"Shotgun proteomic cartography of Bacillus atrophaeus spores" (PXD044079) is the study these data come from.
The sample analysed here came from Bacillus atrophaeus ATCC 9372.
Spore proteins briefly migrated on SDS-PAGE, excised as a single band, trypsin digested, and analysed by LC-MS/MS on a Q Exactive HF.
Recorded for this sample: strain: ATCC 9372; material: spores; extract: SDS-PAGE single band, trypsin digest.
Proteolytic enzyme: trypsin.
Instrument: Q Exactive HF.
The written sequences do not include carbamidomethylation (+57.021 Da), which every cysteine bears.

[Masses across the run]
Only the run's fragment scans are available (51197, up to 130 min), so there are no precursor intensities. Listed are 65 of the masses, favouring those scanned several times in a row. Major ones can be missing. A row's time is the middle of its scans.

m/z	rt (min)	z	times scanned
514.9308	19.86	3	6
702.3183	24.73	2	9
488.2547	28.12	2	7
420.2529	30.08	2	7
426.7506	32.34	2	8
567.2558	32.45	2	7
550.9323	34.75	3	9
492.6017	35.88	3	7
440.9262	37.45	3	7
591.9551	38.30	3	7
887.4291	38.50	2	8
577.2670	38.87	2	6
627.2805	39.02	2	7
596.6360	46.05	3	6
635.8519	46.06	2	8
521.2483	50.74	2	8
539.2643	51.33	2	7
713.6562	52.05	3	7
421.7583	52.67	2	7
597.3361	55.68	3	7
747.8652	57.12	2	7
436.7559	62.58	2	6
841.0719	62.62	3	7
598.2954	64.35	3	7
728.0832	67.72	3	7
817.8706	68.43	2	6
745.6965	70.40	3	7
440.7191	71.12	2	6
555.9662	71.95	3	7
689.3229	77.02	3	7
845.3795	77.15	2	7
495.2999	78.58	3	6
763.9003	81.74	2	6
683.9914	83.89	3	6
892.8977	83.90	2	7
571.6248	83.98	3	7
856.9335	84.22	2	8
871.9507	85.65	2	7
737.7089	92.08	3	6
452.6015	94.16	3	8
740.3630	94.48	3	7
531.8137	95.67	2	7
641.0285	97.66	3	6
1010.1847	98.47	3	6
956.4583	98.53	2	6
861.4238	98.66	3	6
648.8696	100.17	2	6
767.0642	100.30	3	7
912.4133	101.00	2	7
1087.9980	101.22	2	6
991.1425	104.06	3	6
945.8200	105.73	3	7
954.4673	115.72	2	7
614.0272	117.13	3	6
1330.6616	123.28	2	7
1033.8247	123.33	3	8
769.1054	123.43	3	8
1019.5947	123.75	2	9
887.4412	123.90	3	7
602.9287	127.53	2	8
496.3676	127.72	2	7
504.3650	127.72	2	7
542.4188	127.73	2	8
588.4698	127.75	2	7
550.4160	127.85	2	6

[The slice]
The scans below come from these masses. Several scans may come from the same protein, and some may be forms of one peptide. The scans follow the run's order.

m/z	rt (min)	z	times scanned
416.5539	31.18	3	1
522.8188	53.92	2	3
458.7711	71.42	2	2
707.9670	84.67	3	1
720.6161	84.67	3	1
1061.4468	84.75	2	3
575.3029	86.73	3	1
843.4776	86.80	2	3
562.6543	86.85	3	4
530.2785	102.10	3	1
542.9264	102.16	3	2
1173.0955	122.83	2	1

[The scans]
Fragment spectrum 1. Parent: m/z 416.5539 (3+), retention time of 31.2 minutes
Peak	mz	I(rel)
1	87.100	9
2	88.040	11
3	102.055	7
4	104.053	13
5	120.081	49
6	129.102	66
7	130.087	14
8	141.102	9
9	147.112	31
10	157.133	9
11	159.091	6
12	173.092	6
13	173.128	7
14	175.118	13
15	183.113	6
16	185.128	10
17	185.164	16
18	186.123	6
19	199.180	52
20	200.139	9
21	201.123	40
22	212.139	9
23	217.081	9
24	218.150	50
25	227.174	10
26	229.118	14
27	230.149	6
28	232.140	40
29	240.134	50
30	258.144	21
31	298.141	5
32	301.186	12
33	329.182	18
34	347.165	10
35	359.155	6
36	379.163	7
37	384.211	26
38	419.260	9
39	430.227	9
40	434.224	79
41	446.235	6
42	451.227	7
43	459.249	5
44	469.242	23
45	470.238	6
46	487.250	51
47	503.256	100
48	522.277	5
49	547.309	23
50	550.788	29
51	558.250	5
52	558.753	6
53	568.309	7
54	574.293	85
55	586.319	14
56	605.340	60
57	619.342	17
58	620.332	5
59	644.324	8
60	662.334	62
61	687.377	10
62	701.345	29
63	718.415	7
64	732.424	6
Annotated peaks: 147.11: y1 +K; 218.15: y2 +A; 434.22: y4 +SE; 547.31: y5 +L; 662.33: y6 +D; 230.15: b2 +KT; 301.19: b3 +A; 430.23: b4 +E; 487.25: b5 +G; 586.32: b6 +V; 701.35: b7 +D; 129.10: y1-H2O; 130.09: y1-NH3; 200.14: y2-H2O; 201.12: y2-NH3; 329.18: y3-H2O; 644.32: y6-H2O; 212.14: b2-H2O; 469.24: b5-H2O; 568.31: b6-H2O; 359.16: int TAEG; 88.04: immonium D; 102.06: immonium E
First choice: KTAEGVDLSEAK, 0.99
Source protein: Electron transfer flavoprotein subunit alpha (BATR1942_12020, A0ABM5LZP2)
Another precursor seems to contribute: GSLAGVDGR (2+), giving 175.12: y1; 232.14: y2; 258.14: b3; 347.17: y3; 446.24: y4; 503.26: y5; 574.29: y6; 687.38: y7

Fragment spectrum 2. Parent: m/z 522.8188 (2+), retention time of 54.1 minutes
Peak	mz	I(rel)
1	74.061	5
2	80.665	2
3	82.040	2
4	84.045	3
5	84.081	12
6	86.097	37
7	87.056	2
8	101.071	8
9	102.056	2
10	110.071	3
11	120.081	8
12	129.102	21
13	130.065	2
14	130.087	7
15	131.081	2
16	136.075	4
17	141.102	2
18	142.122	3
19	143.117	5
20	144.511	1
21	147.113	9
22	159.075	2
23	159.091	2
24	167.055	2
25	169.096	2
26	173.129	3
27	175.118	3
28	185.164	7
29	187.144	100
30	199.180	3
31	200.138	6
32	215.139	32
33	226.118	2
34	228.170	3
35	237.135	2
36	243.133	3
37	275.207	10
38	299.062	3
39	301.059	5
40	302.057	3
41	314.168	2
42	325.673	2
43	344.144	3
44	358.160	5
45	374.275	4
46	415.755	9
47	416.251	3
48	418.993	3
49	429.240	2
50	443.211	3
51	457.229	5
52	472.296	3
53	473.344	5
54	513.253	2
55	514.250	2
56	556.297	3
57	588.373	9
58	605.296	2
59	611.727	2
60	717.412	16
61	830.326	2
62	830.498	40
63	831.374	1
Annotated peaks: 147.11: y1 +K; 275.21: y2 +K; 374.28: y3 +V; 473.34: y4 +V; 588.37: y5 +D; 717.41: y6 +E; 830.50: y7 +I; 415.76: y7^2; 472.30: y8^2 +I; 215.14: b2 +TI; 129.10: y1-H2O; 130.09: y1-NH3; 74.06: a1; 187.14: a2; 228.17: int VK; 243.13: int IE; 344.14: int EDV; 358.16: int IED; 443.21: int EDVV; 457.23: int IEDV; 84.05: immonium E-H2O; 84.08: immonium K-NH3; 86.10: immonium L/I; 102.06: immonium E
First choice: TIIEDVVKK, 0.99
Source protein: Electron transfer flavoprotein subunit alpha (BATR1942_12020, A0ABM5LZP2)

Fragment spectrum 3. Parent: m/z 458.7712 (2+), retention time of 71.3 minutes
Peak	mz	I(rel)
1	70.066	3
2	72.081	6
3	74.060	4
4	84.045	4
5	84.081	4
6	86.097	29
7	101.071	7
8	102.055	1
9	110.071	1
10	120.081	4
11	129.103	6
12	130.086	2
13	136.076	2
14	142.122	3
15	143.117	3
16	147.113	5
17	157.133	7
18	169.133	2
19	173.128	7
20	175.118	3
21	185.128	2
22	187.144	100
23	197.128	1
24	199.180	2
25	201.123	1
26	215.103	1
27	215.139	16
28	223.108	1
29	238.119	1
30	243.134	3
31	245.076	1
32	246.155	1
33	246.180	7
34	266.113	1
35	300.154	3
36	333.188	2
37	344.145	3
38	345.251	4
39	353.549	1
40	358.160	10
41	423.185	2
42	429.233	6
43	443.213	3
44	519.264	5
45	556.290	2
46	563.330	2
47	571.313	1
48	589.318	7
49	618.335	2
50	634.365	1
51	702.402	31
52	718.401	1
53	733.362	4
Against scan 2, the neutral mass is about 128.10 Da lighter. The peaks in common include scan 2's b2 and y1. Moved by the same mass: scan 2's y3 to 246.18 (y2 here), y4 to 345.25 (y3 here), y6 to 589.32 (y5 here), y7 to 702.40 (y6 here).
Annotated peaks: 147.11: y1 +K; 246.18: y2 +V; 345.25: y3 +V; 589.32: y5 +ED; 702.40: y6 +I; 215.14: b2 +TI; 129.10: y1-H2O; 130.09: y1-NH3; 571.31: y5-H2O; 197.13: b2-H2O; 74.06: a1; 187.14: a2; 215.10: int DV; 243.13: int IE; 245.08: int ED; 344.15: int EDV; 358.16: int IED; 443.21: int EDVV; 72.08: immonium V; 84.05: immonium E-H2O; 84.08: immonium K-NH3; 86.10: immonium L/I; 102.06: immonium E
First choice: TIIEDVVK, 0.99
Source protein: Electron transfer flavoprotein subunit alpha (BATR1942_12020, A0ABM5LZP2)

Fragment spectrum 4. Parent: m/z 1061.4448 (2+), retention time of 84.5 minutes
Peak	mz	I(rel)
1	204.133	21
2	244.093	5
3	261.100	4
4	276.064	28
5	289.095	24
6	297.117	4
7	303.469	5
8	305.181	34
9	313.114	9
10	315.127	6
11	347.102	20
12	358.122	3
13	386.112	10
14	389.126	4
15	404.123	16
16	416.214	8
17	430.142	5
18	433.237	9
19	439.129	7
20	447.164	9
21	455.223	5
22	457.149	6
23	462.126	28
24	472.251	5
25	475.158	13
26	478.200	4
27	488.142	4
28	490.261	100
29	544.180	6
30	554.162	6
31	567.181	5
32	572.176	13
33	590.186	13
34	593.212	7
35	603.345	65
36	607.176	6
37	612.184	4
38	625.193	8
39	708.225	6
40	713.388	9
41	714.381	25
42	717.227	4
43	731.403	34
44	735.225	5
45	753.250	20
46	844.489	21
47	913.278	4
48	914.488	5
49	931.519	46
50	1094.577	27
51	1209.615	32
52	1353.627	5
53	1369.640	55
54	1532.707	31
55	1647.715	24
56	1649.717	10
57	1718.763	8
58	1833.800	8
Annotated peaks: 204.13: y2 +GK; 305.18: y3 +T; 433.24: y4 +Q; 490.26: y5 +G; 603.35: y6 +I; 731.40: y7 +Q; 844.49: y8 +L; 931.52: y9 +S; 1094.58: y10 +Y; 1209.62: y11 +D; 1369.64: y12 +C; 1532.71: y13 +Y; 1647.72: y14 +D; 1718.76: y15 +A; 1833.80: y16 +D; 289.10: b3 +GAC; 404.12: b4 +D; 475.16: b5 +A; 590.19: b6 +D; 753.25: b7 +Y; 913.28: b8 +C; 416.21: y4-NH3; 472.25: y5-H2O; 713.39: y7-H2O; 714.38: y7-NH3; 914.49: y9-NH3; 386.11: b4-H2O; 457.15: b5-H2O; 572.18: b6-H2O; 261.10: a3; 447.16: a5; 276.06: int CD; 347.10: int ACD; 439.13: int DYC; 462.13: int CDAD
First choice: GACDADYCDYSLQIGQTGK, 0.99
Source protein: Electron transfer flavoprotein subunit alpha (BATR1942_12020, A0ABM5LZP2)

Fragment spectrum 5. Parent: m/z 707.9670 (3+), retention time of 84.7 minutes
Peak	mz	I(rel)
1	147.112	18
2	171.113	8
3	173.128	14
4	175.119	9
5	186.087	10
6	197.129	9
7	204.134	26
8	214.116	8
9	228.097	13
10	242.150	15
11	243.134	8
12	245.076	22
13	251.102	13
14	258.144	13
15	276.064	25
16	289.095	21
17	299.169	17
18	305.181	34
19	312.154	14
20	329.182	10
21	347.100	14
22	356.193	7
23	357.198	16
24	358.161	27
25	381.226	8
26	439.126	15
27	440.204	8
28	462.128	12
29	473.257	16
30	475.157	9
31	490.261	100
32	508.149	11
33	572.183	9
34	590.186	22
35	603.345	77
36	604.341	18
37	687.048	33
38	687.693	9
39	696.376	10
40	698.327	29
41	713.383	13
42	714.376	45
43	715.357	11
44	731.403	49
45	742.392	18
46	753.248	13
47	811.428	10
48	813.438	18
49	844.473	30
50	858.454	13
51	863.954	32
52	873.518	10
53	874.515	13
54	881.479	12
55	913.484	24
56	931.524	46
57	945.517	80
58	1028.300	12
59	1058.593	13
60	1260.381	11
The same neutral mass as scan 4, in a different charge state and at about the same time. Recurring here: that scan's b6, b7, y2, y3, y5, y6, y7 and y9.
Annotated peaks: 147.11: y1 +K; 204.13: y2 +G; 305.18: y3 +T; 490.26: y5 +GQ; 603.35: y6 +I; 731.40: y7 +Q; 931.52: y9 +SL; 289.10: b3 +GAC; 475.16: b5 +DA; 590.19: b6 +D; 753.25: b7 +Y; 1028.30: b9 +CD; 714.38: y7-NH3; 357.20: y7-H2O^2; 1260.38: b11-H2O; 171.11: int IG; 186.09: int GQ; 242.15: int LQ; 251.10: int YS; 276.06: int CD; 299.17: int QIG; 329.18: int SLQ; 347.10: int ACD; 439.13: int DYC; 462.13: int CDAD
First choice: GACDADYCDYSLQIGQTGK, 0.99
Source protein: Electron transfer flavoprotein subunit alpha (BATR1942_12020, A0ABM5LZP2)

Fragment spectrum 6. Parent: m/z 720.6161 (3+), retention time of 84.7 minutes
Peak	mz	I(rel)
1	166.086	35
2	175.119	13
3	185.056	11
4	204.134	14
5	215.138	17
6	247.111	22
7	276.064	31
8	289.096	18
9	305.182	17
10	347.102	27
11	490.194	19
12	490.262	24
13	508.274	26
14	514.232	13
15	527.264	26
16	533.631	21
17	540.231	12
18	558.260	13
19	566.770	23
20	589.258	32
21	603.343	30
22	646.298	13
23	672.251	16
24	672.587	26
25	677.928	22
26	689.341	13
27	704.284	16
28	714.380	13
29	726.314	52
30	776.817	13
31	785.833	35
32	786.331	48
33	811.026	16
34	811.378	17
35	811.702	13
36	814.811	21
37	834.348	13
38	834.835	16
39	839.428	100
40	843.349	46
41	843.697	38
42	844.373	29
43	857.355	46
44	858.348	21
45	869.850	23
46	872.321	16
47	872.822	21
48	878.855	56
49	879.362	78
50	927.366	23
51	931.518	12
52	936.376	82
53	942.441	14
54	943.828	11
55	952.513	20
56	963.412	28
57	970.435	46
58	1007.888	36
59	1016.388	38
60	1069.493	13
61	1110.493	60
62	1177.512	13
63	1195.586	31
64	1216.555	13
Against scan 5, the neutral mass is about 37.95 Da heavier. Recurring here: that scan's b3, y2, y3, y5, y6 and y9.
Annotated peaks: 204.13: y2 +GK; 305.18: y3 +T; 490.26: y5 +GQ; 603.34: y6 +I; 931.52: y9 +SLQ; 785.83: y13^2; 843.35: y14^2 +D; 878.86: y15^2 +A; 936.38: y16^2 +D; 1016.39: y17^2 +C; 677.93: y17^3; 289.10: b3 +GAC; 714.38: y7-NH3; 776.82: y13-H2O^2; 834.35: y14-H2O^2; 834.84: y14-NH3^2; 869.85: y15-H2O^2; 927.37: y16-H2O^2; 1007.89: y17-NH3^2; 347.10: int ACD; 786.33: y13^2+i; 879.36: y15^2+i
First choice: GACDADYCDYSLQIGQTGK + a calcium ion in place of two protons (+37.947 Da) (site open), 0.90
Source protein: Electron transfer flavoprotein subunit alpha (BATR1942_12020, A0ABM5LZP2)

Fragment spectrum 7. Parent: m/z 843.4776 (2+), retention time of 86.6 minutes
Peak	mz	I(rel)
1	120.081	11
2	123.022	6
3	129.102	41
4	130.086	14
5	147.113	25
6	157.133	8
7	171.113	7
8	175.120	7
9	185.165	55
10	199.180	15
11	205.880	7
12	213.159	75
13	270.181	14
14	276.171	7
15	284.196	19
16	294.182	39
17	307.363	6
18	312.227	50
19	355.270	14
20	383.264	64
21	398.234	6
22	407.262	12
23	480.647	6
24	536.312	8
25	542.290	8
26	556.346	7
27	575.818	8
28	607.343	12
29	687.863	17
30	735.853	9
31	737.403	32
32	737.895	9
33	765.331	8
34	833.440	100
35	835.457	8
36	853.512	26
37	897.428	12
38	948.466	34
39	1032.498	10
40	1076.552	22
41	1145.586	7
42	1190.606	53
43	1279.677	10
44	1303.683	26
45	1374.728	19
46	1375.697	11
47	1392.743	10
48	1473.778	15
Annotated peaks: 147.11: y1 +K; 294.18: y2 +F; 407.26: y3 +I; 536.31: y4 +E; 607.34: y5 +A; 833.44: y7 +PE; 948.47: y8 +D; 1076.55: y9 +K; 1190.61: y10 +N; 1303.68: y11 +I; 1374.73: y12 +A; 687.86: y12^2; 1473.78: y13 +V; 737.40: y13^2; 213.16: b2 +VI; 312.23: b3 +V; 383.26: b4 +A; 853.51: b8; 575.82: b11^2 +PEA; 1279.68: b12 +E; 129.10: y1-H2O; 130.09: y1-NH3; 276.17: y2-H2O; 185.17: a2; 355.27: a4; 171.11: int VA; 284.20: int IVA; 120.08: immonium F
First choice: VIVAINKDPEAEIFK, 0.99
Source protein: Electron transfer flavoprotein subunit alpha (BATR1942_12020, A0ABM5LZP2)

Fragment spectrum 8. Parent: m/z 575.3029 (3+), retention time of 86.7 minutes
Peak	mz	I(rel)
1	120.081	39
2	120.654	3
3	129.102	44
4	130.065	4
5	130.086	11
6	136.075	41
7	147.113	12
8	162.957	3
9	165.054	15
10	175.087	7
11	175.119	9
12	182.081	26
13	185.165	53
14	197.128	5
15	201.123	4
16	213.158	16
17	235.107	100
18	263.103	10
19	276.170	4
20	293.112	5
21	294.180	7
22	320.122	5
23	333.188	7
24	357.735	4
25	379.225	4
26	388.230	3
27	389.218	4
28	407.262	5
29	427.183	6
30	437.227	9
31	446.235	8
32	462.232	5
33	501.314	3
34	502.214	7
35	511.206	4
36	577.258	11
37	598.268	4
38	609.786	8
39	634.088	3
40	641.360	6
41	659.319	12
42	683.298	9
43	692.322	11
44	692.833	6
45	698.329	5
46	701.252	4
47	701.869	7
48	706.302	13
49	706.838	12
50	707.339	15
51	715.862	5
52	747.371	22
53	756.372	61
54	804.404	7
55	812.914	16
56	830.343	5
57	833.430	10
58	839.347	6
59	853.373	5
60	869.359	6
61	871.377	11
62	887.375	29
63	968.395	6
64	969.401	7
Against scan 7, this peptide measures about 37.95 Da heavier. Recurring here: scan 7's b2, y1, y2, y3 and y7. Shifted by that mass, divided by the ion's charge: that scan's y12^2 to 706.84, y13^2 to 756.37.
Annotated peaks: 147.11: y1 +K; 294.18: y2 +F; 407.26: y3 +I; 833.43: y7; 706.84: y12^2; 756.37: y13^2 +V; 812.91: y14^2 +I; 213.16: b2 +VI; 446.24: b8^2; 659.32: b12^2; 715.86: b13^2 +I; 129.10: y1-H2O; 130.09: y1-NH3; 276.17: y2-H2O; 968.40: y8-H2O; 698.33: y12-NH3^2; 747.37: y13-H2O^2; 804.40: y14-NH3^2; 437.23: b8-H2O^2; 185.17: a2; 427.18: int PEAE; 120.08: immonium F; 707.34: y12^2+i; 969.40: y8-H2O+i
First choice: VIVAINKDPEAEIFK, carrying a calcium ion in place of two protons (+37.947 Da) at an undetermined site, 0.90
Source protein: Electron transfer flavoprotein subunit alpha (BATR1942_12020, A0ABM5LZP2)

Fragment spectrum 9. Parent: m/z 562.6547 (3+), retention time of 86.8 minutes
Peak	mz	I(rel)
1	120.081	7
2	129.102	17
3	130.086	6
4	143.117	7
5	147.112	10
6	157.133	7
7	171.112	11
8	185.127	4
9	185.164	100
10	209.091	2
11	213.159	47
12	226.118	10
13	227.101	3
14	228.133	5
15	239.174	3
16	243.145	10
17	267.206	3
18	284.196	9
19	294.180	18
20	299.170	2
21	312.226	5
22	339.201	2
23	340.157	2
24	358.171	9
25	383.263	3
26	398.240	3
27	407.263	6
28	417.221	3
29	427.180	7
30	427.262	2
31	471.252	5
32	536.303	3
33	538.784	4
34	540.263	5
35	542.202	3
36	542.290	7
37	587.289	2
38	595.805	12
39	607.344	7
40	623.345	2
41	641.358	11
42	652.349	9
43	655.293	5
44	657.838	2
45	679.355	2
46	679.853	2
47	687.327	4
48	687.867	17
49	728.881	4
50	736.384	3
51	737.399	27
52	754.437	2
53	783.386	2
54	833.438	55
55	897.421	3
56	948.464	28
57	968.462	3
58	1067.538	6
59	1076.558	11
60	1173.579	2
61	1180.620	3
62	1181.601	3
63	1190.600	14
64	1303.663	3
The same neutral mass as scan 7, at another charge and at about the same time. Shared peaks include scan 7's y4, y5, y7, y8, y9, y10, y12^2 and y13^2.
Annotated peaks: 147.11: y1 +K; 294.18: y2 +F; 407.26: y3 +I; 536.30: y4 +E; 607.34: y5 +A; 736.38: y6 +E; 833.44: y7 +P; 417.22: y7^2; 948.46: y8 +D; 1076.56: y9 +K; 538.78: y9^2; 1190.60: y10 +N; 595.81: y10^2; 652.35: y11^2 +I; 687.87: y12^2 +A; 737.40: y13^2 +V; 213.16: b2 +VI; 312.23: b3 +V; 383.26: b4 +A; 427.26: b8^2; 129.10: y1-H2O; 130.09: y1-NH3; 1173.58: y10-NH3; 587.29: y10-NH3^2; 679.36: y12-NH3^2; 728.88: y13-NH3^2; 185.16: a2; 143.12: int VA-CO; 157.13: int AI-CO; 171.11: int VA; 185.13: int AI; 209.09: int PE-H2O; 227.10: int PE; 228.13: int IN; 243.15: int NK; 284.20: int IVA; 299.17: int AIN; 358.17: int NKD; 398.24: int VAIN; 427.18: int PEAE; 471.25: int INKD; 540.26: int PEAEI; 687.33: int PEAEIF; 120.08: immonium F; 679.85: y12-NH3^2+i
First choice: VIVAINKDPEAEIFK, 0.99
Source protein: Electron transfer flavoprotein subunit alpha (BATR1942_12020, A0ABM5LZP2)

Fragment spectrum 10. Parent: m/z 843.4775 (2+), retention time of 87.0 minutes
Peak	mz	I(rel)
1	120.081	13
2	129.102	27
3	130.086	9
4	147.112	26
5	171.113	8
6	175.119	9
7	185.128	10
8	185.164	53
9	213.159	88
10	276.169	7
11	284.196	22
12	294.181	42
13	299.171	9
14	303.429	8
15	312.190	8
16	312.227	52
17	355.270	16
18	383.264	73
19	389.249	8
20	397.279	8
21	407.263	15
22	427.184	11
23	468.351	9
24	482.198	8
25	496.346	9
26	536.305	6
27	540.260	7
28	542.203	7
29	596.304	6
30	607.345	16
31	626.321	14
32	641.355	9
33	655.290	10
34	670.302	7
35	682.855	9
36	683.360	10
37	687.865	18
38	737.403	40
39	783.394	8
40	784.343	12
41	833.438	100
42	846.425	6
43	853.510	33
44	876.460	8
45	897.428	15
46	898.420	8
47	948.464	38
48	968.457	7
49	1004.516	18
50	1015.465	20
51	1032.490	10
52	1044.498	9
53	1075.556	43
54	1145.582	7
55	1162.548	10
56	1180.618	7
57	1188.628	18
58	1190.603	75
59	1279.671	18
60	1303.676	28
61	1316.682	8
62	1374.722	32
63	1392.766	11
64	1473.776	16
The same precursor as scan 7 and at about the same time. The peaks in common include that scan's y7, y8, y10, y11, y12, y12^2, y13 and y13^2.
Annotated peaks: 147.11: y1 +K; 294.18: y2 +F; 407.26: y3 +I; 536.31: y4 +E; 607.35: y5 +A; 833.44: y7 +PE; 948.46: y8 +D; 1190.60: y10 +NK; 1303.68: y11 +I; 1374.72: y12 +A; 687.87: y12^2; 1473.78: y13 +V; 737.40: y13^2; 213.16: b2 +VI; 312.23: b3 +V; 383.26: b4 +A; 496.35: b5 +I; 853.51: b8 +NKD; 1392.77: b13; 129.10: y1-H2O; 130.09: y1-NH3; 276.17: y2-H2O; 185.16: a2; 355.27: a4; 468.35: a5; 171.11: int VA; 185.13: int AI; 284.20: int IVA; 299.17: int AIN; 397.28: int IVAI; 427.18: int PEAE; 540.26: int PEAEI; 120.08: immonium F
First choice: VIVAINKDPEAEIFK, 0.99
Source protein: Electron transfer flavoprotein subunit alpha (BATR1942_12020, A0ABM5LZP2)
Another precursor seems to contribute: AAGGNQLAQMQLDTLR (2+), giving 175.12: y1; 389.25: y3; 876.46: y7; 1004.52: y8; 1075.56: y9

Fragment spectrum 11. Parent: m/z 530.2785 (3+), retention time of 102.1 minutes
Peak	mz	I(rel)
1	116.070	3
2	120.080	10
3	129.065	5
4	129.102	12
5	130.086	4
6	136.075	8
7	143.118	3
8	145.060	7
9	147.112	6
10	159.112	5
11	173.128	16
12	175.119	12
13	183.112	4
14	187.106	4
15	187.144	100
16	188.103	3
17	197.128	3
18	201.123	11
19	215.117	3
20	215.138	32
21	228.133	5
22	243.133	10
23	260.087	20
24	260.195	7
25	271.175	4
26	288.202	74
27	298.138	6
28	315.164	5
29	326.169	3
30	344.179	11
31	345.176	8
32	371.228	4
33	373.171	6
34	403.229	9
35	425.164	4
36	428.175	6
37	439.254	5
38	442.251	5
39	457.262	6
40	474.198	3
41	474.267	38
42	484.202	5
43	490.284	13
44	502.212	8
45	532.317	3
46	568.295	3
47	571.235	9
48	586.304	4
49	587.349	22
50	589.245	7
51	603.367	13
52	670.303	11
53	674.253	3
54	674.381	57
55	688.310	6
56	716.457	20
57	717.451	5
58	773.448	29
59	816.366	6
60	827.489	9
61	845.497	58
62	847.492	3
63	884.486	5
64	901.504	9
Annotated peaks: 175.12: y1 +R; 288.20: y2 +L; 403.23: y3 +D; 474.27: y4 +A; 587.35: y5 +I; 674.38: y6 +S; 773.45: y7 +V; 901.50: y8 +Q; 145.06: b2 +SG; 260.09: b3 +D; 373.17: b4 +I; 502.21: b5 +E; 589.25: b6 +S; 688.31: b7 +V; 816.37: b8 +Q; 271.18: y2-NH3; 884.49: y8-NH3; 442.25: y8-H2O^2; 484.20: b5-H2O; 571.24: b6-H2O; 670.30: b7-H2O; 345.18: a4; 159.11: int SV-CO; 173.13: int SI-CO; 183.11: int SI-H2O; 187.11: int SV; 201.12: int SI; 215.14: int IE-CO; 228.13: int VQ; 243.13: int IE; 315.16: int SVQ; 371.23: int VSIA
First choice: SGDIESVQVSIADLR, 0.99
Source protein: Electron transfer flavoprotein subunit alpha (BATR1942_12020, A0ABM5LZP2)

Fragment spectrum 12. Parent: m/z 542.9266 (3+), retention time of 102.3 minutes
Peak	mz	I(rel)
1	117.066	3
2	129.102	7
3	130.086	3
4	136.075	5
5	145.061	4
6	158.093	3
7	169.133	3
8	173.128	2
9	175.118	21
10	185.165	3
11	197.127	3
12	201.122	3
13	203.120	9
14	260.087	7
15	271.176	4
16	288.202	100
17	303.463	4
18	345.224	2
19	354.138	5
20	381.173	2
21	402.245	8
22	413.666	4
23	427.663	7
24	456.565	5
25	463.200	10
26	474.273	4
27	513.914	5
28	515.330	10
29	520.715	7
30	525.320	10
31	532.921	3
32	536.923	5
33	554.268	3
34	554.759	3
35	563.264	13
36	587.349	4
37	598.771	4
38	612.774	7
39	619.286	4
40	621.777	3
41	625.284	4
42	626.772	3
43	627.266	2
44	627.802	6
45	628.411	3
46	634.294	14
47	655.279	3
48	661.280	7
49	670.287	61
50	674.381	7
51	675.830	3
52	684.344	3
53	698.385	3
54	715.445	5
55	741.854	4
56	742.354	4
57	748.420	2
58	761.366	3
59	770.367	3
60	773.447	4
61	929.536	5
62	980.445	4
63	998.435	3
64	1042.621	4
Against scan 11, this peptide measures about 37.94 Da heavier. Recurring here: that scan's b2, b3, y1, y2, y5, y6 and y7.
Annotated peaks: 175.12: y1 +R; 288.20: y2 +L; 587.35: y5 +IAD; 674.38: y6 +S; 773.45: y7 +V; 627.80: y11^2; 684.34: y12^2 +I; 456.57: y12^3; 741.85: y13^2 +D; 770.37: y14^2 +G; 513.91: y14^3; 145.06: b2 +SG; 260.09: b3 +D; 158.09: y1-NH3; 271.18: y2-NH3; 619.29: y11-NH3^2; 675.83: y12-NH3^2; 761.37: y14-H2O^2; 117.07: a2; 536.92: precursor-H2O^3; 173.13: int SI-CO; 201.12: int SI; 742.35: y13^2+i
First choice: SGDIESVQVSIADLR and a calcium ion in place of two protons (+37.947 Da), position not fixed by the fragments, 0.90
Source protein: Electron transfer flavoprotein subunit alpha (BATR1942_12020, A0ABM5LZP2)

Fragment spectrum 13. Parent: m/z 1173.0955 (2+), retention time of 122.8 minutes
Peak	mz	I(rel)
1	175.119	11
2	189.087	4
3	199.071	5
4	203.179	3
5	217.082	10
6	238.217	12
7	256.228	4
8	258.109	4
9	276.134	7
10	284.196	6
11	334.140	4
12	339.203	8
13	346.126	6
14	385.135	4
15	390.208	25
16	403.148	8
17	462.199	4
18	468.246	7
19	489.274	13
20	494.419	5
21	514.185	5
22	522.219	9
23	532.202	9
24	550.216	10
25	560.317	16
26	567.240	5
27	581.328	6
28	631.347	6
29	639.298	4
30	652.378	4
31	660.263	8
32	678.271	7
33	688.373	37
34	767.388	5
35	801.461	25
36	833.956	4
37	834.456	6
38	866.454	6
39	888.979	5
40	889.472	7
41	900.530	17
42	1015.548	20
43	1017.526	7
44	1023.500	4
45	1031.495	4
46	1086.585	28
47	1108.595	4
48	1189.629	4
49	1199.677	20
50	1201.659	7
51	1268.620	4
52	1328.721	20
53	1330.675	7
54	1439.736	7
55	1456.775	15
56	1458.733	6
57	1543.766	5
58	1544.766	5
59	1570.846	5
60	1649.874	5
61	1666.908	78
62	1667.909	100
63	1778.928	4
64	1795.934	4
Annotated peaks: 175.12: y1 +R; 390.21: y4 +GAS; 489.27: y5 +V; 560.32: y6 +A; 631.35: y7 +A; 688.37: y8 +G; 801.46: y9 +L; 900.53: y10 +V; 1015.55: y11 +D; 1086.59: y12 +A; 1199.68: y13 +L; 1328.72: y14 +E; 1456.78: y15 +Q; 1666.91: y17 +PL; 833.96: y17^2; 217.08: b2 +SE; 346.13: b3 +E; 403.15: b4 +G; 550.22: b5 +F; 678.27: b6 +Q; 1439.74: y15-NH3; 1649.87: y17-NH3; 888.98: y18-H2O^2; 889.47: y18-NH3^2; 199.07: b2-H2O; 385.14: b4-H2O; 532.20: b5-H2O; 660.26: b6-H2O; 189.09: a2; 522.22: a5; 258.11: int QE; 276.13: int FQ; 334.14: int EGF; 339.20: int QPL; 462.20: int EGFQ; 468.25: int PLQE; 581.33: int PLQEL; 834.46: y17^2+i; 1667.91: y17+i
First choice: SEEGFQPLQELADVLGAAVGASR isolated at M+1, 0.99
Source protein: Electron transfer flavoprotein subunit alpha (BATR1942_12020, A0ABM5LZP2)

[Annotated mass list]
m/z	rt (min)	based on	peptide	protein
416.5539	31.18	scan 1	KTAEGVDLSEAK	Electron transfer flavoprotein subunit alpha (A0ABM5LZP2)
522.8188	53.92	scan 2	TIIEDVVKK	Electron transfer flavoprotein subunit alpha (A0ABM5LZP2)
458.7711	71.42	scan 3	TIIEDVVK	Electron transfer flavoprotein subunit alpha (A0ABM5LZP2)
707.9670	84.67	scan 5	GACDADYCDYSLQIGQTGK	Electron transfer flavoprotein subunit alpha (A0ABM5LZP2)
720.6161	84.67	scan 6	GACDADYCDYSLQIGQTGK + a calcium ion in place of two protons (+37.947 Da) (site open)	Electron transfer flavoprotein subunit alpha (A0ABM5LZP2)
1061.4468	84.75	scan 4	GACDADYCDYSLQIGQTGK	Electron transfer flavoprotein subunit alpha (A0ABM5LZP2)
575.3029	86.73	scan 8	VIVAINKDPEAEIFK plus a calcium ion in place of two protons (+37.947 Da), site not determined	Electron transfer flavoprotein subunit alpha (A0ABM5LZP2)
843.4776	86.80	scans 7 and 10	VIVAINKDPEAEIFK	Electron transfer flavoprotein subunit alpha (A0ABM5LZP2)
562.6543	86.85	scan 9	VIVAINKDPEAEIFK	Electron transfer flavoprotein subunit alpha (A0ABM5LZP2)
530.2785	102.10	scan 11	SGDIESVQVSIADLR	Electron transfer flavoprotein subunit alpha (A0ABM5LZP2)
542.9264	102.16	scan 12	SGDIESVQVSIADLR with a calcium ion in place of two protons (+37.947 Da) (unlocalised)	Electron transfer flavoprotein subunit alpha (A0ABM5LZP2)
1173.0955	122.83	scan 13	SEEGFQPLQELADVLGAAVGASR isolated at M+1	Electron transfer flavoprotein subunit alpha (A0ABM5LZP2)

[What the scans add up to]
- Scans 1, 2, 3, 4, 5, 6, 7, 8, 9, 10, 11, 12 and 13: 7 peptides of Electron transfer flavoprotein subunit alpha (BATR1942_12020, A0ABM5LZP2). These scans cover residues 170-204, 215-256 and 283-297 of its 325 residues.